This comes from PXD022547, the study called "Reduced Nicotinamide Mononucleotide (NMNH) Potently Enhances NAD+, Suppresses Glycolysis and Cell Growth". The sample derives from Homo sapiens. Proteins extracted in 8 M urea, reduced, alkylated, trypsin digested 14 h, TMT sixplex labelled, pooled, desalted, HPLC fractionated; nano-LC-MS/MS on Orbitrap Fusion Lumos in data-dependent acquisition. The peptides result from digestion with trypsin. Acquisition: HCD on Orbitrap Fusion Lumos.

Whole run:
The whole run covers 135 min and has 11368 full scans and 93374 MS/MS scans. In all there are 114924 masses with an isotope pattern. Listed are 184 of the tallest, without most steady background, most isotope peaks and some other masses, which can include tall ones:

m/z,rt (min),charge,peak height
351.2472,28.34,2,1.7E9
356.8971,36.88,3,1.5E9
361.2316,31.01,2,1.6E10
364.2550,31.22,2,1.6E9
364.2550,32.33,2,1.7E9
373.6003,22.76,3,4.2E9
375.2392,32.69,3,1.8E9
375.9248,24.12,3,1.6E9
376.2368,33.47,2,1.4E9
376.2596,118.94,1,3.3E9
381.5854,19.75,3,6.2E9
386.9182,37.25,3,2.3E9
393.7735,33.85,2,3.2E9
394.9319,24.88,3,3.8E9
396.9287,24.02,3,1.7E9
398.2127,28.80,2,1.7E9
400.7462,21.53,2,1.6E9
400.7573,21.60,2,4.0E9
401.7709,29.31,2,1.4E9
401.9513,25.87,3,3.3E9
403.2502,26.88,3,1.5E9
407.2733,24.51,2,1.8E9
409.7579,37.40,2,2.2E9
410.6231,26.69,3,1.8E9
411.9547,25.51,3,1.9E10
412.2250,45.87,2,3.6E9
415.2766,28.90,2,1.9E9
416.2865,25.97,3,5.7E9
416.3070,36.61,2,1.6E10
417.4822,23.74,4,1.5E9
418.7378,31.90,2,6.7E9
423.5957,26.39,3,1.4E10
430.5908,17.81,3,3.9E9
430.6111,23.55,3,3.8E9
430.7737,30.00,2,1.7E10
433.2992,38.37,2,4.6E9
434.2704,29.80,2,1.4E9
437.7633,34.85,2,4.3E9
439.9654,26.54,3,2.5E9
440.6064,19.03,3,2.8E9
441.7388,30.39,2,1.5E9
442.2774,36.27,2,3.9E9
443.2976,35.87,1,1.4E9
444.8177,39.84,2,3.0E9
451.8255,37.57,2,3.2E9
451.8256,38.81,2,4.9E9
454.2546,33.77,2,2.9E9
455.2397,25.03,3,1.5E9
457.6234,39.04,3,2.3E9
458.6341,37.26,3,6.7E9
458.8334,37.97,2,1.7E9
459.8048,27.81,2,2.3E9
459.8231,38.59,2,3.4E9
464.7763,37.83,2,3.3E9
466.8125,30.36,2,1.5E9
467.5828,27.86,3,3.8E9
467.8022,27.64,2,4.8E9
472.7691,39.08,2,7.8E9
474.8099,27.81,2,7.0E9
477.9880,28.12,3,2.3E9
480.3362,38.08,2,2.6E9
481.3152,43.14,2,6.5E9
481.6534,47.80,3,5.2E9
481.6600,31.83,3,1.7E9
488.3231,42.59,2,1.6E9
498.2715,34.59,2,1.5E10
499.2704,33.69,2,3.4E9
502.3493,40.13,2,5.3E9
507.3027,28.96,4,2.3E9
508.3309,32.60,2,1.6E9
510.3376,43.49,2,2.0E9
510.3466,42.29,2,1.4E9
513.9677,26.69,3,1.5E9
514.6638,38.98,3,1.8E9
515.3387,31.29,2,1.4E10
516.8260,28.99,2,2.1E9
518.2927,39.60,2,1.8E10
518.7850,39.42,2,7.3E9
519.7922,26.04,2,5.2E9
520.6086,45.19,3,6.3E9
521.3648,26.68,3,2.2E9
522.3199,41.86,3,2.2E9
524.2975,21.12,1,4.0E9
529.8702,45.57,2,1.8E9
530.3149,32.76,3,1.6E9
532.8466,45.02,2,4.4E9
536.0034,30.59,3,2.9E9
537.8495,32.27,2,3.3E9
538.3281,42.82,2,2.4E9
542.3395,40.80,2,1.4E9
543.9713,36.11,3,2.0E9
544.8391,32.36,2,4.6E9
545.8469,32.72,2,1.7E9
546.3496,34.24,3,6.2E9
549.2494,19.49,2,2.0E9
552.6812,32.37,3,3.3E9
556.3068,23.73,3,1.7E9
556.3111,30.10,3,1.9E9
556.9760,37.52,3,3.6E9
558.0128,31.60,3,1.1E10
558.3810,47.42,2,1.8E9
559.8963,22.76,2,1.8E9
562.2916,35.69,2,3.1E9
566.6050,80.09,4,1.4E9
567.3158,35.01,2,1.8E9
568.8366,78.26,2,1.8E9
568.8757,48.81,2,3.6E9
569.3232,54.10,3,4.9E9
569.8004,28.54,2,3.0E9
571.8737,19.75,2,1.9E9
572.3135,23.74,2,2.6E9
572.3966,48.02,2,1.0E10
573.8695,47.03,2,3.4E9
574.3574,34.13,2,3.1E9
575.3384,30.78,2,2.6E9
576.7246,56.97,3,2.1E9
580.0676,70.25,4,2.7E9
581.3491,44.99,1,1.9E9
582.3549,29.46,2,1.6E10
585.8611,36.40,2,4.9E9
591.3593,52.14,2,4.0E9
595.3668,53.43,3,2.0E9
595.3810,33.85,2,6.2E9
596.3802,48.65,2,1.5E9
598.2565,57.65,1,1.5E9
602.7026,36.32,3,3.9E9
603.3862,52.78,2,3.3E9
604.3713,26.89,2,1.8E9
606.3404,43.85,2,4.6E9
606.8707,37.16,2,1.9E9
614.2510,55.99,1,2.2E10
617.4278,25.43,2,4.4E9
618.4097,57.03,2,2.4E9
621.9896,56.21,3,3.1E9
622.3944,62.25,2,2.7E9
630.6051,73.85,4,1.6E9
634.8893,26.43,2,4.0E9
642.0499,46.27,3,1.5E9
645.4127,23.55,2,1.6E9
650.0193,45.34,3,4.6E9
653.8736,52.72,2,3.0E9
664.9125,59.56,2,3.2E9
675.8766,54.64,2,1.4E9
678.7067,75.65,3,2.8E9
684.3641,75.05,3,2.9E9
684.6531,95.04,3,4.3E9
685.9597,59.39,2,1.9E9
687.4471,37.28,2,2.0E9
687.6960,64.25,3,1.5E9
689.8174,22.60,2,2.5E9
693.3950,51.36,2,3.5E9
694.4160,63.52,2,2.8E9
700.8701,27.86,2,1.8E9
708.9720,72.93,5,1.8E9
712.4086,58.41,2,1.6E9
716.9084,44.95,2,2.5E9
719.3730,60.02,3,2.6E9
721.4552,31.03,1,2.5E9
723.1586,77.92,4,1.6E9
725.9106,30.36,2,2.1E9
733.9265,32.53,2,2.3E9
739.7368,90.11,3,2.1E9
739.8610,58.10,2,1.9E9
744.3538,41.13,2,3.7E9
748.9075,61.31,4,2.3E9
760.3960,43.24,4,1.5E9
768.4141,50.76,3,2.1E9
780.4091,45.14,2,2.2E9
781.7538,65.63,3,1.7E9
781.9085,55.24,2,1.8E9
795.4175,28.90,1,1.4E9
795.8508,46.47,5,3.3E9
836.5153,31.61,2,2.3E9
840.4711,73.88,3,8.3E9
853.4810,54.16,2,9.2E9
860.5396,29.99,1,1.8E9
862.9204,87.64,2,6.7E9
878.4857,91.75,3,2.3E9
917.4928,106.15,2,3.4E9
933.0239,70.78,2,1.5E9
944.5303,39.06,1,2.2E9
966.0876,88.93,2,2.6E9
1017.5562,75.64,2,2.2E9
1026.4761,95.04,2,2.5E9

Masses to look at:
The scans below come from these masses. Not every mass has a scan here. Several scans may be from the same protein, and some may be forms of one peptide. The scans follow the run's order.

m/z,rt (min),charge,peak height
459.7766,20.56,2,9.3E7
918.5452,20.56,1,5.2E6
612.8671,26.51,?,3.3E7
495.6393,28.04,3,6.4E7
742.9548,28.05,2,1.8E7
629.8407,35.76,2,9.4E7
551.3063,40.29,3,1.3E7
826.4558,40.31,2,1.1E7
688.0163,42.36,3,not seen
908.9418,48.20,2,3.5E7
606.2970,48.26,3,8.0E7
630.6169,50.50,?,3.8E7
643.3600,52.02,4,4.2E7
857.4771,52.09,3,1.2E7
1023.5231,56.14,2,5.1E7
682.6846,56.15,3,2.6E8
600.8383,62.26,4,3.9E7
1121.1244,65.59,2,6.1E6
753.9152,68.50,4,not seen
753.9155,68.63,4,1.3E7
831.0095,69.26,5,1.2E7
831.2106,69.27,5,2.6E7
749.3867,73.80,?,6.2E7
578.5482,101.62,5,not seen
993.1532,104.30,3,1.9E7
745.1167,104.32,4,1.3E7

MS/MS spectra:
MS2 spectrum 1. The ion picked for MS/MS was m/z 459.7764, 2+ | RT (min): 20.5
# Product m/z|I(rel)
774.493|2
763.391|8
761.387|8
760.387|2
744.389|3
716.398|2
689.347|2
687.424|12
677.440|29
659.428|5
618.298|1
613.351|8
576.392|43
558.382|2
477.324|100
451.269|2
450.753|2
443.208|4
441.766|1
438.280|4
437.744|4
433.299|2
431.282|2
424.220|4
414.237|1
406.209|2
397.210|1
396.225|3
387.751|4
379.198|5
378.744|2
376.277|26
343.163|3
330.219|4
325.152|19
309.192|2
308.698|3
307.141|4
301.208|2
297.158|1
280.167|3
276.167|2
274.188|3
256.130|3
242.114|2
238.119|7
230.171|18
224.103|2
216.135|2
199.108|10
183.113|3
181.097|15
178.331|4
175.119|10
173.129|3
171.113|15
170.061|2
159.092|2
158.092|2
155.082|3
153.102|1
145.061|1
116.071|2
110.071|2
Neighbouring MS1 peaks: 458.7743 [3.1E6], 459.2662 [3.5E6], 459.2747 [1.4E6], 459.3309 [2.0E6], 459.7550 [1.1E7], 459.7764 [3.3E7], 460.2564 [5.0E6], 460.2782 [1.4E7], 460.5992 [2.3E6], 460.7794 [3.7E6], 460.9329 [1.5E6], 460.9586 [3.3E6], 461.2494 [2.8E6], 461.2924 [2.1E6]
Top hit: SGPTVTK[TMT6plex]
Confidence: strong
From: Probable ATP-dependent RNA helicase DDX46 (DDX46, Q7L014)
Identified fragments: b(2) 145.061; GP internal 155.082; PT-CO internal 171.113; PT-H2O internal 181.097; PT internal 199.108; b(3)-H2O 224.103; cleaved tag 230.171; GPT-H2O internal 238.119; b(3) 242.114; GPT internal 256.130; b(4)-H2O 325.152; y(4)-H2O 2+ 330.219; b(4) 343.163; y(1) 376.277; y(5)-H2O 2+ 378.744; y(5) 2+ 387.751; b(5)-H2O 424.220; parent-NH3 2+ 451.269; y(2) 477.324; y(3)-H2O 558.382; y(3) 576.392; y(4)-H2O 659.428; y(4) 677.440; y(5) 774.493

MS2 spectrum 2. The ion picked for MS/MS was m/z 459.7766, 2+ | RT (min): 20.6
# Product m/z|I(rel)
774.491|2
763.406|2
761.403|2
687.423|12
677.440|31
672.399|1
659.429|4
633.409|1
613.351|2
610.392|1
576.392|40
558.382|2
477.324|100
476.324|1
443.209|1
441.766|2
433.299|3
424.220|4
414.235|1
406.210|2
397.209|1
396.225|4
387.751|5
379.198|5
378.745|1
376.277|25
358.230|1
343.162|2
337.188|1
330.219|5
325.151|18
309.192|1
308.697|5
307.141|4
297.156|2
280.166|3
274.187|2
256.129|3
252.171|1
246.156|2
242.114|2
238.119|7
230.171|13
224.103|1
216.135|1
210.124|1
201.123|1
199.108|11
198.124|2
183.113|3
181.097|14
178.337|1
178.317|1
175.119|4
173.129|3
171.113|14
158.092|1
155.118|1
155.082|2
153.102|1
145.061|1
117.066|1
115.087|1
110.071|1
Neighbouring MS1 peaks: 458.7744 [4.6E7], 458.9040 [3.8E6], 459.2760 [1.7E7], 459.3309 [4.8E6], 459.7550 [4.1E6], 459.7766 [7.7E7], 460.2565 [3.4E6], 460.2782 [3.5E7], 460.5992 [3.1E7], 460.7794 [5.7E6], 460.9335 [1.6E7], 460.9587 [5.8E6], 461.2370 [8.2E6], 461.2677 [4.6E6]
The same precursor as scan 1 and at about the same time. The peaks in common include scan 1's b(3), b(4), y(1), y(2), y(3), y(4), y(5) and y(5) 2+.
Top hit: SGPTVTK[TMT6plex]
Confidence: strong
From: Probable ATP-dependent RNA helicase DDX46 (DDX46, Q7L014)
Identified fragments: a(2) 117.066; b(2) 145.061; GP internal 155.082; PT-CO internal 171.113; TV-CO internal 173.129; PT-H2O internal 181.097; TV-H2O internal 183.113; PT internal 199.108; TV internal 201.123; b(3)-H2O 224.103; cleaved tag 230.171; GPT-H2O internal 238.119; b(3) 242.114; GPT internal 256.129; b(4)-H2O 325.151; y(4)-H2O 2+ 330.219; b(4) 343.162; y(1) 376.277; y(5)-H2O 2+ 378.745; y(5) 2+ 387.751; b(5)-H2O 424.220; y(2) 477.324; y(3)-H2O 558.382; y(3) 576.392; y(4)-H2O 659.429; y(4) 677.440; y(5) 774.491

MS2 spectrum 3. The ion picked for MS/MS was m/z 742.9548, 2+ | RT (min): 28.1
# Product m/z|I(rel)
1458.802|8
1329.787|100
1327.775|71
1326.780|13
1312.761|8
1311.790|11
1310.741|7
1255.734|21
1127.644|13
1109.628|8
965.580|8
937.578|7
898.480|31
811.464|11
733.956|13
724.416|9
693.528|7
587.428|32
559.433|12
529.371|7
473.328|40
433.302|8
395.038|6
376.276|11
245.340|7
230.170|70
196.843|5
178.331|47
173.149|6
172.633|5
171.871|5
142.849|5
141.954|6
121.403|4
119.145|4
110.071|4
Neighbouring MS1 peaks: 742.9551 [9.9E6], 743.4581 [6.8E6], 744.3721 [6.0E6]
Top hit: [TMT6plex]-K[TMT6plex]SSGFSGK[TMT6plex]
Confidence: very strong
From: Probable ATP-dependent RNA helicase DDX46 (DDX46, Q7L014)
Identified fragments: cleaved tag 230.170; y(1) 376.276; y(2) 433.302; a(1) 559.433; b(1) 587.428; y(5) 724.416; parent-H2O 2+ 733.956; y(6) 811.464; y(7) 898.480; b(5) 965.580; b(7) 1109.628

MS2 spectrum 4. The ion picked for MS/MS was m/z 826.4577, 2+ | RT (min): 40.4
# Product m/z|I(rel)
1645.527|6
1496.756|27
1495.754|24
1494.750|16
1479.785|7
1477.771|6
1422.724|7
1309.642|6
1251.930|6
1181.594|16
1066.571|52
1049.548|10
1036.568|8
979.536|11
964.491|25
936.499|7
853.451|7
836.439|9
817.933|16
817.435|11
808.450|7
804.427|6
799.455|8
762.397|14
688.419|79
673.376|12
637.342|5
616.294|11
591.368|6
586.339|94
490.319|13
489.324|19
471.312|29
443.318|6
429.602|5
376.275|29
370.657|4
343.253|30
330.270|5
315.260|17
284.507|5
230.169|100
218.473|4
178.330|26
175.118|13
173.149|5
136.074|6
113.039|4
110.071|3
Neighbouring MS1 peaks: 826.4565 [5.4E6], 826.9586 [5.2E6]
Top hit: [TMT6plex]-LQN[Deamidated]SYQPTNK[TMT6plex]
Confidence: very strong
From: Probable ATP-dependent RNA helicase DDX46 (DDX46, Q7L014)
Identified fragments: immonium Y 136.074; cleaved tag 230.169; a(1) 315.260; b(1) 343.253; y(1) 376.275; a(2) 443.318; b(2) 471.312; y(2) 490.319; b(3) 586.339; y(3) 591.368; b(4) 673.376; y(4) 688.419; y(5)-NH3 799.455; b(5) 836.439; a(6) 936.499; b(6) 964.491; y(6) 979.536; y(7)-NH3 1049.548; y(7) 1066.571; y(8) 1181.594

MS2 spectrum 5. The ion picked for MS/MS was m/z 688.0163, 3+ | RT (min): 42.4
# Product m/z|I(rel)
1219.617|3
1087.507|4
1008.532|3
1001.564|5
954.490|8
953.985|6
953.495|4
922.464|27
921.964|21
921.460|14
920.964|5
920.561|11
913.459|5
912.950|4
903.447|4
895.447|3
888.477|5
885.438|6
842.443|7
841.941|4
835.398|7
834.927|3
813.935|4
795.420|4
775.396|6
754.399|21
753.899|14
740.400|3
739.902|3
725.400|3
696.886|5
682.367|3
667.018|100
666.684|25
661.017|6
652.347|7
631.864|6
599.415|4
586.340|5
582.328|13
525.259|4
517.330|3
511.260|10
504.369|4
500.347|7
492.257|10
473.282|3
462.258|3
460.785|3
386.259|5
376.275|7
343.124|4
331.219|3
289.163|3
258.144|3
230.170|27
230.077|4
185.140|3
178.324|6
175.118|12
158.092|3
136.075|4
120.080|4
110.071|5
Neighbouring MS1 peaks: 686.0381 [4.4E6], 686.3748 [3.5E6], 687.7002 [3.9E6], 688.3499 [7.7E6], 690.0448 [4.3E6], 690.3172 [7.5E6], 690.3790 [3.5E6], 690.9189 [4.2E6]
Top hit: [TMT6plex]-TMTQK[TMT6plex]DVEDM[Oxidation]FSR
Confidence: strong
From: ELAV-like protein 1 (ELAVL1, Q15717)
Identified fragments: immonium F 120.080; y(1)-NH3 158.092; y(1) 175.118; cleaved tag 230.170; b(1) 331.219; b(2) 462.258; y(4)-CH4SO 492.257; b(6) 2+ 582.328; b(7) 2+ 631.864; parent-CH4SO 3+ 666.684; b(9) 2+ 753.899; b(9) 2+ M+1 754.399; y(7)-CH4SO 835.398

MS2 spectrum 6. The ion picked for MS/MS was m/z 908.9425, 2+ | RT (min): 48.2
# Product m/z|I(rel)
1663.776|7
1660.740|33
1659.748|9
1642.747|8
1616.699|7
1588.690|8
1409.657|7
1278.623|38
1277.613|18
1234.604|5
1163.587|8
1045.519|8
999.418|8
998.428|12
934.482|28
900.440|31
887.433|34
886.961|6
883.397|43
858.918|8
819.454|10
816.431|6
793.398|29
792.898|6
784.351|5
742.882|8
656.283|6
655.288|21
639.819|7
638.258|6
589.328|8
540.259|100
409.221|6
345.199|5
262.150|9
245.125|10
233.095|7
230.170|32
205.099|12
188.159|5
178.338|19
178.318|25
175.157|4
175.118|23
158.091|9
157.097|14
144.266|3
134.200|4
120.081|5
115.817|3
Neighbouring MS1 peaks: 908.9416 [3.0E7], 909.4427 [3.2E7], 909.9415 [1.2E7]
Top hit: TMTQK[TMT6plex]DVEDMFSR
Confidence: very strong
From: ELAV-like protein 1 (ELAVL1, Q15717)
Identified fragments: immonium F 120.081; y(1)-NH3 158.091; y(1) 175.118; a(2) 205.099; cleaved tag 230.170; b(2) 233.095; y(2)-NH3 245.125; y(2) 262.150; y(3) 409.221; y(4) 540.259; y(5)-NH3 638.258; y(5) 655.288; y(11) 2+ 792.898; b(5) 819.454; y(7) 883.397; parent-NH3 2+ 900.440; b(6) 934.482; y(8) 998.428; b(9) 1277.613; b(12) 1642.747

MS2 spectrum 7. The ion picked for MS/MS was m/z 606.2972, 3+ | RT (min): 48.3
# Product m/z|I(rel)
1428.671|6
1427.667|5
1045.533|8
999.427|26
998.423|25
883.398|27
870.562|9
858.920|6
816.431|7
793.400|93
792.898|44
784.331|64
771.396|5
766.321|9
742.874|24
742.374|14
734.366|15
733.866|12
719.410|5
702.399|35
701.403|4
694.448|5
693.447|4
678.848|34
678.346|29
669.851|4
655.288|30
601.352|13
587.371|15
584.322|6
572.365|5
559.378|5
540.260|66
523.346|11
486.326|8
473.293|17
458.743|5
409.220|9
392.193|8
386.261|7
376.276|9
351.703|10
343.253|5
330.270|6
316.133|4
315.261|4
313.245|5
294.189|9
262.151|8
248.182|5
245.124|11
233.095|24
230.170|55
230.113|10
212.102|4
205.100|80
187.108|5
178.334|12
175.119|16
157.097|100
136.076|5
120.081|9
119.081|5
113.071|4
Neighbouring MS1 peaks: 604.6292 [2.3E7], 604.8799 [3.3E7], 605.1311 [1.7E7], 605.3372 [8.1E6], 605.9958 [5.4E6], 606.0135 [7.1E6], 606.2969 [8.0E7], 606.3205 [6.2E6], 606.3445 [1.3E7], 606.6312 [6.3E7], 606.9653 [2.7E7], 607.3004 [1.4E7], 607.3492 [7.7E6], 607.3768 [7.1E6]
Same neutral mass as scan 6, in a different charge state and at about the same time. Recurring here: scan 6's y(1), y(2), y(3), y(4), y(5), y(7), y(8) and y(11) 2+.
Top hit: TMTQK[TMT6plex]DVEDMFSR
Confidence: very strong
From: ELAV-like protein 1 (ELAVL1, Q15717)
Identified fragments: immonium F 120.081; y(1) 175.119; a(2) 205.100; TQ-H2O internal 212.102; TQ internal 230.113; cleaved tag 230.170; b(2) 233.095; y(2)-NH3 245.124; y(2) 262.151; b(3)-H2O 316.133; y(3)-NH3 392.193; y(3) 409.220; b(6)-H2O 2+ 458.743; K[TMT6plex]D internal 473.293; QK[TMT6plex] internal 486.326; y(4) 540.260; K[TMT6plex]DV internal 572.365; TQK[TMT6plex] internal 587.371; QK[TMT6plex]D internal 601.352; y(5) 655.288; y(9) 2+ 678.346; y(9) 2+ M+1 678.848; K[TMT6plex]DVE internal 701.403; TQK[TMT6plex]D internal 702.399; y(10)-NH3 2+ 733.866; y(10)-NH3 2+ M+1 734.366; y(10) 2+ 742.374; y(10) 2+ M+1 742.874; y(6)-H2O 766.321; y(6) 784.331; y(11) 2+ 792.898; y(7) 883.398; y(8) 998.423; y(8) M+1 999.427

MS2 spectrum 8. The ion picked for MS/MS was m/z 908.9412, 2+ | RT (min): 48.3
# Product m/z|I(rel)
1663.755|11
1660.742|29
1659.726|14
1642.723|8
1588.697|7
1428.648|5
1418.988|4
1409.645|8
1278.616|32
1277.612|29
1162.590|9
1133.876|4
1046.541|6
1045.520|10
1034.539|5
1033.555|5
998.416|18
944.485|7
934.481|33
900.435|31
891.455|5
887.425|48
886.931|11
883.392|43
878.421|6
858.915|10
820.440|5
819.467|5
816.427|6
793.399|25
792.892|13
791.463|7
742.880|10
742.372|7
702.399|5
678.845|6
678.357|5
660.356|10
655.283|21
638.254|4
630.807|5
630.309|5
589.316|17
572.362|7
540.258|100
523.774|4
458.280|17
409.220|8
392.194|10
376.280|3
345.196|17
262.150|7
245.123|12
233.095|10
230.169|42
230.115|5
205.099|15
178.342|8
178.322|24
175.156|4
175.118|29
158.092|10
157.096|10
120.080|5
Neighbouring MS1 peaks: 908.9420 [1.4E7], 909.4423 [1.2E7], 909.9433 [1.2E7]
Same neutral mass as scan 7, at another charge and at about the same time. Shared peaks include that scan's y(2), y(3), y(4), y(5), y(7), y(8), y(10) 2+ and y(11) 2+.
Top hit: TMTQK[TMT6plex]DVEDMFSR
Confidence: very strong
From: ELAV-like protein 1 (ELAVL1, Q15717)
Identified fragments: immonium F 120.080; y(1)-NH3 158.092; y(1) 175.118; a(2) 205.099; TQ internal 230.115; cleaved tag 230.169; b(2) 233.095; y(2)-NH3 245.123; y(2) 262.150; y(3)-NH3 392.194; y(3) 409.220; y(4) 540.258; K[TMT6plex]DV internal 572.362; b(9)-H2O 2+ 630.309; b(9)-NH3 2+ 630.807; y(5)-NH3 638.254; y(5) 655.283; TQK[TMT6plex]D internal 702.399; y(10) 2+ 742.372; y(10) 2+ M+1 742.880; a(5) 791.463; y(11) 2+ 792.892; b(5) 819.467; y(7) 883.392; parent-NH3 2+ 900.435; b(6) 934.481; y(8) 998.416; b(7) 1033.555; b(8) 1162.590; b(9) 1277.612; b(9) M+1 1278.616

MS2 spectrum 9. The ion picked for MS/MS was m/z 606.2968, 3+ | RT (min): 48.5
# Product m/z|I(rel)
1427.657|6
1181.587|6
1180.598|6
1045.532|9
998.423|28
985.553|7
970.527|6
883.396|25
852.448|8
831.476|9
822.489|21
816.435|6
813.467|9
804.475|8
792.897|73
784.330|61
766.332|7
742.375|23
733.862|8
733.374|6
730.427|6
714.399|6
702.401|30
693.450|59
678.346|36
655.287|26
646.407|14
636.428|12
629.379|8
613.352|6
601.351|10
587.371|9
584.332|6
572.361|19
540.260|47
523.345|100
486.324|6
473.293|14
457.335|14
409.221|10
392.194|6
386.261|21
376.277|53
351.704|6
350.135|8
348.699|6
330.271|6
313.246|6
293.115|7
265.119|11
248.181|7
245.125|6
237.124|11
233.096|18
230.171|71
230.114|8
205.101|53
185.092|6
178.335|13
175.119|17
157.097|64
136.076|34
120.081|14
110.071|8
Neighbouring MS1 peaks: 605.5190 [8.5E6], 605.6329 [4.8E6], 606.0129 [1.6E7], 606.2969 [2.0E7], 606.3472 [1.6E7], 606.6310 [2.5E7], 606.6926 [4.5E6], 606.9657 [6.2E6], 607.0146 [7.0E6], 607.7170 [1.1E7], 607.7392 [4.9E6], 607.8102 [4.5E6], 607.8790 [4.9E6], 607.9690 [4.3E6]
The same neutral mass as scan 8, at another charge and at about the same time. The peaks in common include that scan's y(1), y(3), y(4), y(5), y(7), y(8), y(10) 2+ and y(11) 2+.
Top hit: TMTQK[TMT6plex]DVEDMFSR
Confidence: very strong
From: ELAV-like protein 1 (ELAVL1, Q15717)
Identified fragments: immonium F 120.081; y(1) 175.119; a(2) 205.101; cleaved tag 230.171; b(2) 233.096; y(2)-NH3 245.125; y(3)-NH3 392.194; y(3) 409.221; y(4) 540.260; K[TMT6plex]DV internal 572.361; TQK[TMT6plex] internal 587.371; QK[TMT6plex]D internal 601.351; y(5) 655.287; y(9) 2+ 678.346; TQK[TMT6plex]D internal 702.401; y(10)-H2O 2+ 733.374; y(10)-NH3 2+ 733.862; y(10) 2+ 742.375; y(6) 784.330; y(11) 2+ 792.897; y(7) 883.396; y(8) 998.423

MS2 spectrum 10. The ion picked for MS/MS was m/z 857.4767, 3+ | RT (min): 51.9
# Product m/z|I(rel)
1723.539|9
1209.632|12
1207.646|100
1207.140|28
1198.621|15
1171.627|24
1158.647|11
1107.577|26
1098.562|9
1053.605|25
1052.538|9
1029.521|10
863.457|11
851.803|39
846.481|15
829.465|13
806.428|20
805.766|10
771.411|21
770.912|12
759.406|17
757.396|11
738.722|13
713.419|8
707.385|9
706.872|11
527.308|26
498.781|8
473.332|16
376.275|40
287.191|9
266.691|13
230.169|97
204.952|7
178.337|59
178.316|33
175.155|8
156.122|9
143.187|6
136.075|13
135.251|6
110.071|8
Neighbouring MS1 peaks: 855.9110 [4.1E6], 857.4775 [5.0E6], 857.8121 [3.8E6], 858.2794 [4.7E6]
Top hit: [TMT6plex]-GFK[TMT6plex]FDETEQALANERK[TMT6plex]
Confidence: strong
From: Probable ATP-dependent RNA helicase DDX46 (DDX46, Q7L014)
Identified fragments: cleaved tag 230.169; y(2) 2+ 266.691; b(1) 287.191; y(1) 376.275; b(5) 2+ 527.308; b(8) 2+ 706.872; y(11) 2+ 759.406; b(9) 2+ 770.912; b(9) 2+ M+1 771.411; b(10) 2+ 806.428; y(5)-NH3 829.465; parent-NH3 3+ 851.803; b(5) 1053.605

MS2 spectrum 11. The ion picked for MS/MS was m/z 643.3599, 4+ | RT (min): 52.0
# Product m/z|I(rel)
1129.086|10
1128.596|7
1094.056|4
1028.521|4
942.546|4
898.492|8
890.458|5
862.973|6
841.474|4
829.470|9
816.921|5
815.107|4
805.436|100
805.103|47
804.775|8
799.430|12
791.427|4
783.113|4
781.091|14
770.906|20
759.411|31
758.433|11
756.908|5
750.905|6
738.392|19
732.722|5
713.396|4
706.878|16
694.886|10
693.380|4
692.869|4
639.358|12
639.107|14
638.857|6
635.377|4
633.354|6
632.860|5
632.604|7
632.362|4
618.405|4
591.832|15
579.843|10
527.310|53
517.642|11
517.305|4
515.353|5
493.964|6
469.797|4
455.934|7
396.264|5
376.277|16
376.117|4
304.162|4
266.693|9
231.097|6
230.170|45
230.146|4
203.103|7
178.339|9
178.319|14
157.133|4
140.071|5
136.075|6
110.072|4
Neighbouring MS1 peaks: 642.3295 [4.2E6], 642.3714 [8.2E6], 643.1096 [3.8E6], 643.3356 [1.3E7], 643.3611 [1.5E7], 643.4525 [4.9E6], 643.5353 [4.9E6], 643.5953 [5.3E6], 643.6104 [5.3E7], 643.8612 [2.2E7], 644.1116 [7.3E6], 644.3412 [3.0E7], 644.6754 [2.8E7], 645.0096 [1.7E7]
The same neutral mass as scan 10, in a different charge state and at about the same time. The peaks in common include that scan's b(5) 2+, b(8) 2+, b(9) 2+, y(1), y(2) 2+ and y(11) 2+.
Top hit: [TMT6plex]-GFK[TMT6plex]FDETEQALANERK[TMT6plex]
Confidence: very strong
From: Probable ATP-dependent RNA helicase DDX46 (DDX46, Q7L014)
Identified fragments: cleaved tag 230.170; y(2) 2+ 266.693; y(1) 376.277; b(3) 2+ 396.264; b(4) 2+ 469.797; y(2)-NH3 515.353; b(5) 2+ 527.310; y(8) 2+ 579.843; b(6) 2+ 591.832; b(7)-H2O 2+ 633.354; parent-H2O 4+ 638.857; parent-NH3 4+ 639.107; parent-NH3 4+ M+1 639.358; y(10) 2+ 694.886; b(8) 2+ 706.878; y(4)-NH3 758.433; y(11) 2+ 759.411; b(9) 2+ 770.906; y(12) 2+ 816.921; y(5)-NH3 829.470; b(11) 2+ 862.973; y(13) 2+ 890.458; b(12) 2+ 898.492

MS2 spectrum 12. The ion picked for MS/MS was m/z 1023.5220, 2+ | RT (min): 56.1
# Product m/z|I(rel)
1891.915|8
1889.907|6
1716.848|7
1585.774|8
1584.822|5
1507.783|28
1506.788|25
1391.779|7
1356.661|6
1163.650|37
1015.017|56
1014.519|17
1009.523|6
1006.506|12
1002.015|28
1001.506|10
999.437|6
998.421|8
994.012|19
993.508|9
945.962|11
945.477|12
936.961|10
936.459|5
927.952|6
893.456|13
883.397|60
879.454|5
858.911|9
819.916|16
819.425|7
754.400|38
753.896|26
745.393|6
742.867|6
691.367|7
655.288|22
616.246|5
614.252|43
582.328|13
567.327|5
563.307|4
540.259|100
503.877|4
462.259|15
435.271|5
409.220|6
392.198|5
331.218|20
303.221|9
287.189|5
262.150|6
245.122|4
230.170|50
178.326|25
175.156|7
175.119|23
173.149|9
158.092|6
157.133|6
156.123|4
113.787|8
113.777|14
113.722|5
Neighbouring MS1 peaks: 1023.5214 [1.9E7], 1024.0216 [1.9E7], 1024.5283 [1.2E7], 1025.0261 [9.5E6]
Relative to scan 6, the neutral mass is about 229.16 Da heavier. The peaks in common include that scan's y(1), y(2), y(3), y(4), y(5), y(7) and y(8). Moved by the same mass: scan 6's b(2) to 462.259, b(6) to 1163.650, b(9) to 1506.788.
Top hit: [TMT6plex]-TMTQK[TMT6plex]DVEDMFSR
Confidence: very strong
From: ELAV-like protein 1 (ELAVL1, Q15717)
Identified fragments: y(1)-NH3 158.092; y(1) 175.119; cleaved tag 230.170; y(2)-NH3 245.122; y(2) 262.150; a(1) 303.221; b(1) 331.218; y(3) 409.220; b(2) 462.259; y(4) 540.259; b(3) 563.307; b(6) 2+ 582.328; y(5) 655.288; b(4) 691.367; b(9) 2+ 753.896; b(9) 2+ M+1 754.400; b(10) 2+ 819.425; y(7) 883.397; b(12)-NH3 2+ 927.952; b(12) 2+ 936.459; b(12) 2+ M+1 936.961; y(8) 998.421; parent-H2O 2+ 1014.519; parent-NH3 2+ 1015.017; b(6) 1163.650; b(9) 1506.788; b(9) M+1 1507.783

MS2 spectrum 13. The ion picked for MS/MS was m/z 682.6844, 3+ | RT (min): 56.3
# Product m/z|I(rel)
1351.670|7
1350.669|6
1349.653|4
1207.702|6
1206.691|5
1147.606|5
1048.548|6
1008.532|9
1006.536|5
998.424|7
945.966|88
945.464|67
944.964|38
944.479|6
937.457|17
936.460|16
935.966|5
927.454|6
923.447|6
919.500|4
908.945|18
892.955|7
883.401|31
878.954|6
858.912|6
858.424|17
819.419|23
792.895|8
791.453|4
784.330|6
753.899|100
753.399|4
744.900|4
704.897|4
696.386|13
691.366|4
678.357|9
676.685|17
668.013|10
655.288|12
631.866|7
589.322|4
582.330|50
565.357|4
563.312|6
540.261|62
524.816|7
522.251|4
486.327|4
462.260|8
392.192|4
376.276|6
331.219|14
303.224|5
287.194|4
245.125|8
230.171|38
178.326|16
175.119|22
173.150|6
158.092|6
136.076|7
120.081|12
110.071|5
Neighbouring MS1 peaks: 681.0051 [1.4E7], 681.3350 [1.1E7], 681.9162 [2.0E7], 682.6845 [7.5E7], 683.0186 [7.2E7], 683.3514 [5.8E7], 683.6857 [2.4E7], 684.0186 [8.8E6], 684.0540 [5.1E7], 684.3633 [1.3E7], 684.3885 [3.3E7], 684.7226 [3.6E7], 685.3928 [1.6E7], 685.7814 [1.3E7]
The same neutral mass as scan 12, in a different charge state and at about the same time. Recurring here: that scan's b(6) 2+, b(9) 2+, b(10) 2+, y(1), y(4), y(5), y(7) and y(8).
Top hit: [TMT6plex]-TMTQK[TMT6plex]DVEDMFSR
Confidence: very strong
From: ELAV-like protein 1 (ELAVL1, Q15717)
Identified fragments: immonium F 120.081; y(1)-NH3 158.092; y(1) 175.119; cleaved tag 230.171; y(2)-NH3 245.125; a(1) 303.224; b(1) 331.219; y(3)-NH3 392.192; b(2) 462.260; QK[TMT6plex] internal 486.327; y(4)-H2O 522.251; b(5) 2+ 524.816; y(4) 540.261; b(3) 563.312; b(6) 2+ 582.330; b(7) 2+ 631.866; y(5) 655.288; parent-H2O 3+ 676.685; b(4) 691.366; b(8) 2+ 696.386; b(9)-H2O 2+ 744.900; b(9) 2+ 753.899; y(6) 784.330; y(11) 2+ 792.895; b(10) 2+ 819.419; y(12) 2+ 858.424; y(7) 883.401; b(11) 2+ 892.955; y(8) 998.424

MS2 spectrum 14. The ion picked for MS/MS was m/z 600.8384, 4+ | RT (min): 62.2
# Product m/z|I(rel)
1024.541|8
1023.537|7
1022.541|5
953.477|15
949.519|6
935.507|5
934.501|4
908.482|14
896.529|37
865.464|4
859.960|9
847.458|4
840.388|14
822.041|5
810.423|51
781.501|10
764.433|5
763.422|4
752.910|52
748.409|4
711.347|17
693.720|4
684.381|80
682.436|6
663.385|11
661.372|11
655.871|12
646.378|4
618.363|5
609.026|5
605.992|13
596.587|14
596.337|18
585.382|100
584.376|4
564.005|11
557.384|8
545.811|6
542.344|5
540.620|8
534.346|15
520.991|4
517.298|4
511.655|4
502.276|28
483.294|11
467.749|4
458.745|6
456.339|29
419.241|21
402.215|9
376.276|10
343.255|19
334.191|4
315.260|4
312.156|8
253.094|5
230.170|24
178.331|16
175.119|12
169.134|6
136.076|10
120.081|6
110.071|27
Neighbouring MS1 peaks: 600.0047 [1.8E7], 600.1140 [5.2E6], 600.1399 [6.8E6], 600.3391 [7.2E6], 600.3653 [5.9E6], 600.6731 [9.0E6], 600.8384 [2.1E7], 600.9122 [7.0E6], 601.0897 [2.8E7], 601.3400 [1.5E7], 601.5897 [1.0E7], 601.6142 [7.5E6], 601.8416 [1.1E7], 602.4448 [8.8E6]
Top hit: [TMT6plex]-LLEPVDHGK[TMT6plex]IEYEPFR
Confidence: very strong
From: Probable ATP-dependent RNA helicase DDX46 (DDX46, Q7L014)
Identified fragments: immonium H 110.071; immonium F 120.081; immonium Y 136.076; y(1) 175.119; cleaved tag 230.170; DH internal 253.094; PVD internal 312.156; a(1) 315.260; b(1) 343.255; y(3)-NH3 402.215; y(3) 419.241; b(2) 456.339; b(9) 3+ 483.294; y(10) 3+ 502.276; b(7) 2+ 517.298; b(10) 3+ 520.991; y(11) 3+ 540.620; b(8) 2+ 545.811; a(3) 557.384; b(11) 3+ 564.005; b(3) 585.382; parent-H2O 4+ 596.337; parent-NH3 4+ 596.587; y(13) 3+ 605.992; b(12) 3+ 618.363; y(8) 2+ 655.871; b(13) 3+ 661.372; b(4) 682.436; y(9) 2+ 684.381; b(14) 3+ 693.720; y(5) 711.347; y(10) 2+ 752.910; b(5) 781.501; y(11) 2+ 810.423; y(6) 840.388; y(12) 2+ 859.960; b(6) 896.529; y(13) 2+ 908.482; y(7) 953.477
Probably co-isolated: [TMT6plex]-LEQYTSAIEGTK[TMT6plex], charge 3, m/z 600.00; its peaks: y(1) 376.276; y(3) 534.346; y(4) 663.385; b(4) 763.422; b(7) 1022.541

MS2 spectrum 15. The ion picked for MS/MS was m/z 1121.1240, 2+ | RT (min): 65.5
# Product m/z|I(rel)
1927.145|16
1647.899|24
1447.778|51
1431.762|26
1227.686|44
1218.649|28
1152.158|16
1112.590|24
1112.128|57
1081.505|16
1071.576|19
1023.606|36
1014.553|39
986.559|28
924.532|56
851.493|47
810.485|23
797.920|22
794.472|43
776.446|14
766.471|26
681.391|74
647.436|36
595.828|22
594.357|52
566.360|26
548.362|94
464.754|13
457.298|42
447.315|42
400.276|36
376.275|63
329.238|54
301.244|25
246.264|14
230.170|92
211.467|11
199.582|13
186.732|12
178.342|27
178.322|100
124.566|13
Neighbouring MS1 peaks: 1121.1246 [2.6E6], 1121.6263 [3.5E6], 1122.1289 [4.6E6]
Top hit: [TMT6plex]-VAGHSLGYGFVNYVTAK[TMT6plex]
Confidence: very strong
From: ELAV-like protein 1 (ELAVL1, Q15717)
Identified fragments: cleaved tag 230.170; a(1) 301.244; b(1) 329.238; y(1) 376.275; b(2) 400.276; y(2) 447.315; b(3) 457.298; y(3) 548.362; a(4) 566.360; b(4) 594.357; y(4) 647.436; b(5) 681.391; b(6) 794.472; b(13) 2+ 797.920; y(5) 810.485; b(7) 851.493; y(6) 924.532; a(8) 986.559; b(8) 1014.553; y(7) 1023.606; b(9) 1071.576; parent-H2O 2+ 1112.128; b(10) 1218.649; y(9) 1227.686; b(12) 1431.762; y(11) 1447.778; y(13) 1647.899

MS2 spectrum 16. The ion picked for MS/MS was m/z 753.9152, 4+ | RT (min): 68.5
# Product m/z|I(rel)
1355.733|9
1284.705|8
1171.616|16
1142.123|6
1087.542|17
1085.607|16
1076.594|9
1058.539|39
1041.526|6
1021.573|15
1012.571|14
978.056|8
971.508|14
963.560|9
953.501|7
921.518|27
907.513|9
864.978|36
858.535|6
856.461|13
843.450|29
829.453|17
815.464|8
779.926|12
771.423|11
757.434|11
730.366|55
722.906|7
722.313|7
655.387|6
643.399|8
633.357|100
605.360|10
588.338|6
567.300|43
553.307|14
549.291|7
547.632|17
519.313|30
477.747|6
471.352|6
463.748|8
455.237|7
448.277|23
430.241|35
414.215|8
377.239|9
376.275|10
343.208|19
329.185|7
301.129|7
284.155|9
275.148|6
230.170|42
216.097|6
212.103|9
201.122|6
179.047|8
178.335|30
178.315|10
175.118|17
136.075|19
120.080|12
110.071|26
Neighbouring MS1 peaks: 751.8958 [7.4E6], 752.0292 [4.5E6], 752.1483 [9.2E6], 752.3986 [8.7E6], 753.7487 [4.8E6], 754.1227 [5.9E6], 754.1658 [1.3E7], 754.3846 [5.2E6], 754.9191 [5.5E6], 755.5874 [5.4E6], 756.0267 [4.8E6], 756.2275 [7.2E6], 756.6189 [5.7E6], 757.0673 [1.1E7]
Top hit: [TMT6plex]-FAANPNQN[Deamidated]K[TMT6plex]NVALLSQLYHSPAR
Confidence: moderate
Could also be: [TMT6plex]-FAANPN[Deamidated]QNK[TMT6plex]NVALLSQLYHSPAR (very weak)
Positional isomers that this scan does not fully resolve.
From: ELAV-like protein 1 (ELAVL1, Q15717)
Identified fragments, taking the likeliest candidate: immonium H 110.071; immonium F 120.080; immonium Y 136.075; y(1) 175.118; LS internal 201.122; NP internal 212.103; SQ internal 216.097; cleaved tag 230.170; y(5)-H2O 2+ 275.148; y(5) 2+ 284.155; YH internal 301.129; LSQ internal 329.185; y(3) 343.208; b(1) 377.239; LYH internal 414.215; y(4) 430.241; b(2) 448.277; y(8)-NH3 2+ 477.747; b(3) 519.313; y(5)-H2O 549.291; y(5) 567.300; a(4) 605.360; b(4) 633.357; b(9) 2+ 722.906; y(6) 730.366; b(10) 2+ 779.926; b(11) 2+ 829.453; y(7) 843.450; b(12)-NH3 2+ 856.461; b(12) 2+ 864.978; b(13) 2+ 921.518; y(8)-H2O 953.501; y(15) 2+ 963.560; y(8) 971.508; b(14) 2+ 978.056; b(15)-H2O 2+ 1012.571; b(15) 2+ 1021.573; y(9)-NH3 1041.526; y(9) 1058.539; b(16)-H2O 2+ 1076.594; b(16) 2+ 1085.607; b(8) 1087.542; y(18) 2+ 1142.123; y(10) 1171.616; y(11) 1284.705; y(12) 1355.733

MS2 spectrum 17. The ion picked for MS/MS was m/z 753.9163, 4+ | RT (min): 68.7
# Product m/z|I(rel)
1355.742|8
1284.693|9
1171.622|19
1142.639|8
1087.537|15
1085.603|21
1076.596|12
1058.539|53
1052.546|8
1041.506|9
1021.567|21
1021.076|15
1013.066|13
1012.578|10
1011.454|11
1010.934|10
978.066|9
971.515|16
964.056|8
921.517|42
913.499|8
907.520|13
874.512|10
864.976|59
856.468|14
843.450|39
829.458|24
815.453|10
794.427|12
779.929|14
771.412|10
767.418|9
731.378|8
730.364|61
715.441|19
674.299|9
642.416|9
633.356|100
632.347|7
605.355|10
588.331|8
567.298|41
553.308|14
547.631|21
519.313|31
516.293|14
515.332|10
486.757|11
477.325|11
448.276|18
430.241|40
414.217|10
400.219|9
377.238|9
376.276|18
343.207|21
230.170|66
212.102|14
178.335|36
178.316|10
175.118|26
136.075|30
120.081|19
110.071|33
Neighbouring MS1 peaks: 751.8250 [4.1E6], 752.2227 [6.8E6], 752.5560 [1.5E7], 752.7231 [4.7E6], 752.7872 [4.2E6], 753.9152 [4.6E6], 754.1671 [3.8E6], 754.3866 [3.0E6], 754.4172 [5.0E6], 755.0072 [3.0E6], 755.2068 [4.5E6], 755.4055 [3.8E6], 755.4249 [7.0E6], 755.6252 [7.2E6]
Top hit: [TMT6plex]-FAANPNQN[Deamidated]K[TMT6plex]NVALLSQLYHSPAR
Confidence: strong
Could also be: [TMT6plex]-FAANPNQNK[TMT6plex]N[Deamidated]VALLSQLYHSPAR (very weak)
Positional isomers that this scan does not fully resolve.
From: ELAV-like protein 1 (ELAVL1, Q15717)
Identified fragments, taking the likeliest candidate: immonium H 110.071; immonium F 120.081; immonium Y 136.075; y(1) 175.118; NP internal 212.102; cleaved tag 230.170; y(3) 343.207; b(1) 377.238; LYH internal 414.217; y(4) 430.241; b(2) 448.276; b(3) 519.313; y(5) 567.298; b(4) 633.356; K[TMT6plex]NVA internal 642.416; y(6) 730.364; b(10)-NH3 2+ 771.412; b(10) 2+ 779.929; b(11) 2+ 829.458; y(7) 843.450; b(12)-NH3 2+ 856.468; b(12) 2+ 864.976; b(13) 2+ 921.517; y(8) 971.515; b(14) 2+ 978.066; b(15)-H2O 2+ 1012.578; b(15)-NH3 2+ 1013.066; y(16) 2+ 1021.076; b(15) 2+ 1021.567; y(9)-NH3 1041.506; y(9) 1058.539; b(16)-H2O 2+ 1076.596; b(16) 2+ 1085.603; b(8) 1087.537; y(10) 1171.622; y(11) 1284.693; y(12) 1355.742

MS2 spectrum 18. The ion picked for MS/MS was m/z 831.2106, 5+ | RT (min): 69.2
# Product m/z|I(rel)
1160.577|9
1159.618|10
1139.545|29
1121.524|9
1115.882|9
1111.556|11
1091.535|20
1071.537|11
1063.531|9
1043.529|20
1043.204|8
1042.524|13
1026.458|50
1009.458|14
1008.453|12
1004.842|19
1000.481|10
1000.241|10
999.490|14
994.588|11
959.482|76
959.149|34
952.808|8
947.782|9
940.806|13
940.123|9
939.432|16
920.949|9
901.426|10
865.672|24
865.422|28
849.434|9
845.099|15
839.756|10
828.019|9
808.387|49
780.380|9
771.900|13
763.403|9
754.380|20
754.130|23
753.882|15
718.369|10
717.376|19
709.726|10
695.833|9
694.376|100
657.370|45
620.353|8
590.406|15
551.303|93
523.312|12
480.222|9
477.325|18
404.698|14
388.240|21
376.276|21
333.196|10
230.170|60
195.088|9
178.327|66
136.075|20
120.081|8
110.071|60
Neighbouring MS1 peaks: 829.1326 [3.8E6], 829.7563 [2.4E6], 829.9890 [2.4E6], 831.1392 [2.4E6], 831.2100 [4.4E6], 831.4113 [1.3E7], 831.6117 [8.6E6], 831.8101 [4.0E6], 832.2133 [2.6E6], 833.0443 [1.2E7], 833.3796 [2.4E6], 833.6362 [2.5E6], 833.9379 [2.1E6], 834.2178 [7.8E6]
Top hit: [TMT6plex]-ASYPC[Carbamidomethyl]MSLHGGIDQYDRDSIINDFK[TMT6plex]N[Deamidated]GTC[Carbamidomethyl]K[TMT6plex] with an M+1 precursor
Confidence: strong
From: Probable ATP-dependent RNA helicase DDX46 (DDX46, Q7L014)
Identified fragments: immonium H 110.071; immonium F 120.081; immonium Y 136.075; HG internal 195.088; cleaved tag 230.170; y(1) 376.276; b(2) 388.240; a(3) 523.312; b(3) 551.303; y(7) 2+ 657.370; y(4) 694.376; b(11) 2+ 695.833; y(9) 2+ 771.900; b(5) 808.387; y(17) 3+ 845.099; b(6) 939.432; y(21) 3+ 959.149; y(21) 3+ M+1 959.482; y(22) 3+ 1004.842; b(7)-H2O 1008.453; b(7)-H2O M+1 1009.458; b(7) 1026.458; y(23) 3+ 1042.524; y(24) 3+ 1071.537; a(8) 1111.556; b(8)-H2O 1121.524; b(8) 1139.545

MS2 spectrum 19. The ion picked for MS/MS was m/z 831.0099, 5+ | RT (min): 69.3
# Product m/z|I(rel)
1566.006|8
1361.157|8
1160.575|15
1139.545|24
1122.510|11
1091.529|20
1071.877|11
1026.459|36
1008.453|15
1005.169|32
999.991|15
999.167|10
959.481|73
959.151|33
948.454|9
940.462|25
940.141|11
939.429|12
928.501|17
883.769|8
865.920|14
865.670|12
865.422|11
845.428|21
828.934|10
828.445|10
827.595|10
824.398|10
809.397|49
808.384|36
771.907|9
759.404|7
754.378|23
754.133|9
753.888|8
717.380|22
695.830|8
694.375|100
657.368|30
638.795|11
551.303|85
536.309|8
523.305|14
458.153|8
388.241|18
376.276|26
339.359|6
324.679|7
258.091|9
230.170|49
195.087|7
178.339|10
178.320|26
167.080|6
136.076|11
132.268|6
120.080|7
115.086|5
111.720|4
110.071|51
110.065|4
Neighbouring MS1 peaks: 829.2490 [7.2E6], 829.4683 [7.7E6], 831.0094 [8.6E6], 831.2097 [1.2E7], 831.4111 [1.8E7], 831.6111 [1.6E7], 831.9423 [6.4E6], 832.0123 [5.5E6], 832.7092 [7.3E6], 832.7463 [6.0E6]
Top hit: [TMT6plex]-ASYPC[Carbamidomethyl]MSLHGGIDQYDRDSIINDFK[TMT6plex]N[Deamidated]GTC[Carbamidomethyl]K[TMT6plex]
Confidence: very strong
From: Probable ATP-dependent RNA helicase DDX46 (DDX46, Q7L014)
Identified fragments: immonium H 110.071; immonium F 120.080; immonium Y 136.076; HG internal 195.087; cleaved tag 230.170; PC[Carbamidomethyl] internal 258.091; y(1) 376.276; b(2) 388.241; a(3) 523.305; y(2) 536.309; b(3) 551.303; b(9) 2+ 638.795; y(7) 2+ 657.368; y(4) 694.375; b(11) 2+ 695.830; y(9) 2+ 771.907; b(5) 808.384; y(5) 809.397; parent-NH3 5+ 827.595; y(10) 2+ 828.445; y(12) 2+ 928.501; b(6) 939.429; y(20) 3+ 940.141; y(21) 3+ 959.151; y(21) 3+ M+1 959.481; b(7)-H2O 1008.453; b(7) 1026.459; b(8) 1139.545

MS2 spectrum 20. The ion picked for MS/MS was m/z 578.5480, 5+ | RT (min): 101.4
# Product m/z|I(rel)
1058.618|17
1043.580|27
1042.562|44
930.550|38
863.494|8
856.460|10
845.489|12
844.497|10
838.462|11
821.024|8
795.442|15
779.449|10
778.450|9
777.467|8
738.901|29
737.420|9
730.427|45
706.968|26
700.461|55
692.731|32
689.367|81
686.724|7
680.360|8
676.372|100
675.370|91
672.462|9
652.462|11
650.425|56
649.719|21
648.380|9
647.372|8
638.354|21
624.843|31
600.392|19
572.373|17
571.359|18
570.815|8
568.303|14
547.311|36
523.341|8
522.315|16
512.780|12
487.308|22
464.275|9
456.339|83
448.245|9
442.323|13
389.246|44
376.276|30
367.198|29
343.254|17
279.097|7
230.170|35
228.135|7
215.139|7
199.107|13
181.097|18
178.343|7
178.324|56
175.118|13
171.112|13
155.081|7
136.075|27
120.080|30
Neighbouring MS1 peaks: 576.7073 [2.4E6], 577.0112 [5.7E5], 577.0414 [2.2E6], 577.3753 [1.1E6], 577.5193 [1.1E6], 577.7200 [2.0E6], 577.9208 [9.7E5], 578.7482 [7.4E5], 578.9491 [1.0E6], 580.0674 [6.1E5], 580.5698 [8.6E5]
Top hit: [TMT6plex]-LIPFLEK[TMT6plex]LVELNEDVRPHIR
Confidence: very strong
From: CTD small phosphatase-like protein 2 (CTDSPL2, Q05D32)
Identified fragments: immonium F 120.080; y(1) 175.118; LN internal 228.135; cleaved tag 230.170; b(1) 343.254; y(6) 2+ 389.246; b(2) 456.339; EK[TMT6plex] internal 487.308; y(4) 522.315; y(9) 2+ 568.303; LEK[TMT6plex] internal 600.392; y(10) 2+ 624.843; y(14) 3+ 649.719; b(7) 2+ 650.425; a(4) 672.462; y(11)-H2O 2+ 680.360; y(11) 2+ 689.367; y(15) 3+ 692.731; b(4) 700.461; b(8) 2+ 706.968; y(16) 3+ 730.427; y(12) 2+ 738.901; y(17) 3+ 779.449; y(13) 2+ 795.442; b(10) 2+ 821.024

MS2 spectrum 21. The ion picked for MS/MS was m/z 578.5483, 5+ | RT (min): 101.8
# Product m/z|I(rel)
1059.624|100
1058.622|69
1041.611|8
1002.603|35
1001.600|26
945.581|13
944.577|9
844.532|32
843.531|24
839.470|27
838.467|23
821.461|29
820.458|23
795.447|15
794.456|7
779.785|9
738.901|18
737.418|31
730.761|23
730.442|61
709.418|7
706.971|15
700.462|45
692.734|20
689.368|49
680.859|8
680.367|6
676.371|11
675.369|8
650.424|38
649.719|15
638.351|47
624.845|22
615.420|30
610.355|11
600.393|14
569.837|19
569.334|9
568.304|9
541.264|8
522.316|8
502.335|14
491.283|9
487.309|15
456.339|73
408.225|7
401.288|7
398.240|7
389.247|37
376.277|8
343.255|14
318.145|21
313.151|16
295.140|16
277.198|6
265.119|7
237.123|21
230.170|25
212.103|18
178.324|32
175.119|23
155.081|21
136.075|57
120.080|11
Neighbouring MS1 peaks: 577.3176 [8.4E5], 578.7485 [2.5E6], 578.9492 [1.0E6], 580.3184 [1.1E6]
Same precursor as scan 20 and at about the same time. Recurring here: that scan's y(6) 2+, y(9) 2+, y(10) 2+, y(11) 2+, y(12) 2+, y(13) 2+, y(14) 3+ and y(15) 3+.
Top hit: [TMT6plex]-LIPFLEK[TMT6plex]LVELNEDVRPHIR
Confidence: very strong
From: CTD small phosphatase-like protein 2 (CTDSPL2, Q05D32)
Identified fragments: immonium F 120.080; y(1) 175.119; cleaved tag 230.170; b(1) 343.255; y(6) 2+ 389.247; b(2) 456.339; y(4) 522.316; y(9) 2+ 568.304; LEK[TMT6plex] internal 600.393; y(10) 2+ 624.845; y(14) 3+ 649.719; b(7) 2+ 650.424; y(11)-H2O 2+ 680.367; y(11)-NH3 2+ 680.859; y(11) 2+ 689.368; y(15) 3+ 692.734; b(4) 700.462; b(8) 2+ 706.971; y(12) 2+ 738.901; y(13) 2+ 795.447

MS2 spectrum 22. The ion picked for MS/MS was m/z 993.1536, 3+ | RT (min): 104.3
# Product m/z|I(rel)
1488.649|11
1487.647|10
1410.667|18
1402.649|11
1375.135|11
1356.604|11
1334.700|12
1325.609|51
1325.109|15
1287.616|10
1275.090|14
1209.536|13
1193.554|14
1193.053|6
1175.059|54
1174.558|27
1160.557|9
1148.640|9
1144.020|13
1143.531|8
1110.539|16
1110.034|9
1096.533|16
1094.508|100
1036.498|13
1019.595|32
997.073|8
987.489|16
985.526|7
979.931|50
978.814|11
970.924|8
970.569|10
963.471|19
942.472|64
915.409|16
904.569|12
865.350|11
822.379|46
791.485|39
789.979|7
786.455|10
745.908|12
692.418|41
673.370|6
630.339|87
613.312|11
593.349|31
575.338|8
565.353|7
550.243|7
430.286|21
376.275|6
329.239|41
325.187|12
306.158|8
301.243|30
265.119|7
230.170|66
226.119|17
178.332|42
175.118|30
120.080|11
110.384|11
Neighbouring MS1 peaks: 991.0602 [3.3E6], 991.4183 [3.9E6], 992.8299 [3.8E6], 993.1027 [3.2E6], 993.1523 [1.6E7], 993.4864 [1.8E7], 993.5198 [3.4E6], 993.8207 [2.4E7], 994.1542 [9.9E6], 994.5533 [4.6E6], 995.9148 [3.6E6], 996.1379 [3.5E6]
Top hit: [TMT6plex]-VTYVVLDEADRMFDMGFEPQVMR
Confidence: very strong
From: Probable ATP-dependent RNA helicase DDX46 (DDX46, Q7L014)
Identified fragments: immonium F 120.080; y(1) 175.118; PQ internal 226.119; cleaved tag 230.170; TY internal 265.119; a(1) 301.243; y(2) 306.158; PQV internal 325.187; b(1) 329.239; b(2) 430.286; DRMF internal 550.243; a(3) 565.353; b(3)-H2O 575.338; b(3) 593.349; y(5)-NH3 613.312; y(5) 630.339; b(4) 692.418; b(11) 2+ 745.908; b(5) 791.485; y(13) 2+ 822.379; b(6) 904.569; y(15) 2+ 915.409; b(14) 2+ 942.472; y(8) 963.471; y(16)-H2O 2+ 970.924; y(16) 2+ 979.931; b(7) 1019.595; b(16) 2+ 1036.498; y(9) 1094.508; b(17) 2+ 1110.034; b(17) 2+ M+1 1110.539; b(8) 1148.640; b(18) 2+ 1174.558; b(18) 2+ M+1 1175.059; y(20) 2+ 1193.053; y(20) 2+ M+1 1193.554; y(10) 1209.536; y(22) 2+ 1325.109; b(10) 1334.700; y(11) 1356.604; y(12) 1487.647; y(12) M+1 1488.649

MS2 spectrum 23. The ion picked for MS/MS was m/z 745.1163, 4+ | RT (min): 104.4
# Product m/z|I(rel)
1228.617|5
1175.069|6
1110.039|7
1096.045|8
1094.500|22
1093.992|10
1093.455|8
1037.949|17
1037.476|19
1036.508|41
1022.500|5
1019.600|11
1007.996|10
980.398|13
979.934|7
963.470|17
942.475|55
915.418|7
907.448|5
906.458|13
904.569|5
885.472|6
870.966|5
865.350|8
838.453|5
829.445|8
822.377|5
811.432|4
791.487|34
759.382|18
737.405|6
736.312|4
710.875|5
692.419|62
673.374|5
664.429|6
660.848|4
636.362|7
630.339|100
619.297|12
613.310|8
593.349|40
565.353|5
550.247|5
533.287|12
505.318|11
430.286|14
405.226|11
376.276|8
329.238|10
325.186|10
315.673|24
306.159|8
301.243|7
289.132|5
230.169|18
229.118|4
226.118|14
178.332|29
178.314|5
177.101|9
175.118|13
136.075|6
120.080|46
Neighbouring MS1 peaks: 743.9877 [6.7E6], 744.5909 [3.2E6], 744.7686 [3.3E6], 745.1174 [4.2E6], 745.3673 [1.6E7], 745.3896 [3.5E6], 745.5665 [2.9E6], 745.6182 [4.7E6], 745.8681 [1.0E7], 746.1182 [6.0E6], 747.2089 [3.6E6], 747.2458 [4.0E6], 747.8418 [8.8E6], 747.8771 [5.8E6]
Same neutral mass as scan 22, in a different charge state and at about the same time. The peaks in common include that scan's y(1), y(2), y(5), y(8), y(9), y(13) 2+, y(15) 2+ and y(16) 2+.
Top hit: [TMT6plex]-VTYVVLDEADRMFDMGFEPQVMR
Confidence: very strong
From: Probable ATP-dependent RNA helicase DDX46 (DDX46, Q7L014)
Identified fragments: immonium F 120.080; immonium Y 136.075; y(1) 175.118; PQ internal 226.118; LD internal 229.118; cleaved tag 230.169; y(2)-NH3 289.132; a(1) 301.243; y(2) 306.159; y(5) 2+ 315.673; PQV internal 325.186; b(1) 329.238; y(3) 405.226; b(2) 430.286; y(4) 533.287; DRMF internal 550.247; a(3) 565.353; b(3) 593.349; y(5)-NH3 613.310; y(5) 630.339; b(4) 692.419; y(6) 759.382; b(5) 791.487; b(12) 2+ 811.432; y(13) 2+ 822.377; b(6) 904.569; y(7) 906.458; y(15) 2+ 915.418; b(14) 2+ 942.475; y(8) 963.470; y(16) 2+ 979.934; b(15) 2+ 1007.996; b(7) 1019.600; b(16) 2+ 1036.508; y(18) 2+ 1093.992; y(9) 1094.500; b(17) 2+ 1110.039

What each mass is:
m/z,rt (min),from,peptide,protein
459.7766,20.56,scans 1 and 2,SGPTVTK[TMT6plex],DDX46
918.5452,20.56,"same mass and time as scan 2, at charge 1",SGPTVTK[TMT6plex],DDX46
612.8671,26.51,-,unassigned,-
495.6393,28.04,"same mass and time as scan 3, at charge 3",[TMT6plex]-K[TMT6plex]SSGFSGK[TMT6plex],DDX46
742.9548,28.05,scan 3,[TMT6plex]-K[TMT6plex]SSGFSGK[TMT6plex],DDX46
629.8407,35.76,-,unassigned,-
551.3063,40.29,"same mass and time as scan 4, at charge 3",[TMT6plex]-LQN[Deamidated]SYQPTNK[TMT6plex],DDX46
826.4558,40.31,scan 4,[TMT6plex]-LQN[Deamidated]SYQPTNK[TMT6plex],DDX46
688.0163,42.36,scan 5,[TMT6plex]-TMTQK[TMT6plex]DVEDM[Oxidation]FSR,ELAVL1
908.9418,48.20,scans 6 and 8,TMTQK[TMT6plex]DVEDMFSR,ELAVL1
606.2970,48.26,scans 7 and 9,TMTQK[TMT6plex]DVEDMFSR,ELAVL1
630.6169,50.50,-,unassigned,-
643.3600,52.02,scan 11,[TMT6plex]-GFK[TMT6plex]FDETEQALANERK[TMT6plex],DDX46
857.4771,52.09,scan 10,[TMT6plex]-GFK[TMT6plex]FDETEQALANERK[TMT6plex],DDX46
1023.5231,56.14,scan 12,[TMT6plex]-TMTQK[TMT6plex]DVEDMFSR,ELAVL1
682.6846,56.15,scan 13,[TMT6plex]-TMTQK[TMT6plex]DVEDMFSR,ELAVL1
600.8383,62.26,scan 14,[TMT6plex]-LLEPVDHGK[TMT6plex]IEYEPFR,DDX46
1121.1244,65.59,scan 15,[TMT6plex]-VAGHSLGYGFVNYVTAK[TMT6plex],ELAVL1
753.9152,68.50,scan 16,[TMT6plex]-FAANPNQN[Deamidated]K[TMT6plex]NVALLSQLYHSPAR (site uncertain),ELAVL1
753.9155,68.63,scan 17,[TMT6plex]-FAANPNQN[Deamidated]K[TMT6plex]NVALLSQLYHSPAR (site uncertain),ELAVL1
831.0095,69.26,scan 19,[TMT6plex]-ASYPC[Carbamidomethyl]MSLHGGIDQYDRDSIINDFK[TMT6plex]N[Deamidated]GTC[Carbamidomethyl]K[TMT6plex],DDX46
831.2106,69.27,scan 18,[TMT6plex]-ASYPC[Carbamidomethyl]MSLHGGIDQYDRDSIINDFK[TMT6plex]N[Deamidated]GTC[Carbamidomethyl]K[TMT6plex] with an M+1 precursor,DDX46
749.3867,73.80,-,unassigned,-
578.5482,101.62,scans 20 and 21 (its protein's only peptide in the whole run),[TMT6plex]-LIPFLEK[TMT6plex]LVELNEDVRPHIR,CTDSPL2 (rests on one peptide)
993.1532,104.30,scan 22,[TMT6plex]-VTYVVLDEADRMFDMGFEPQVMR,DDX46
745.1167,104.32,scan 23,[TMT6plex]-VTYVVLDEADRMFDMGFEPQVMR,DDX46

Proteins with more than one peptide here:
- Scans 1, 2, 3, 4, 10, 11, 14, 18, 19, 22 and 23: 7 peptides of Probable ATP-dependent RNA helicase DDX46 (DDX46, Q7L014). These scans cover residues 257-263, 317-332, 523-545, 642-671, 769-792 and 1016-1025 of its 1031 residues.
- Scans 5, 6, 7, 8, 9, 12, 13, 15, 16 and 17: 3 peptides of ELAV-like protein 1 (ELAVL1, Q15717). These scans cover residues 56-72, 116-128 and 183-205 of its 326 residues.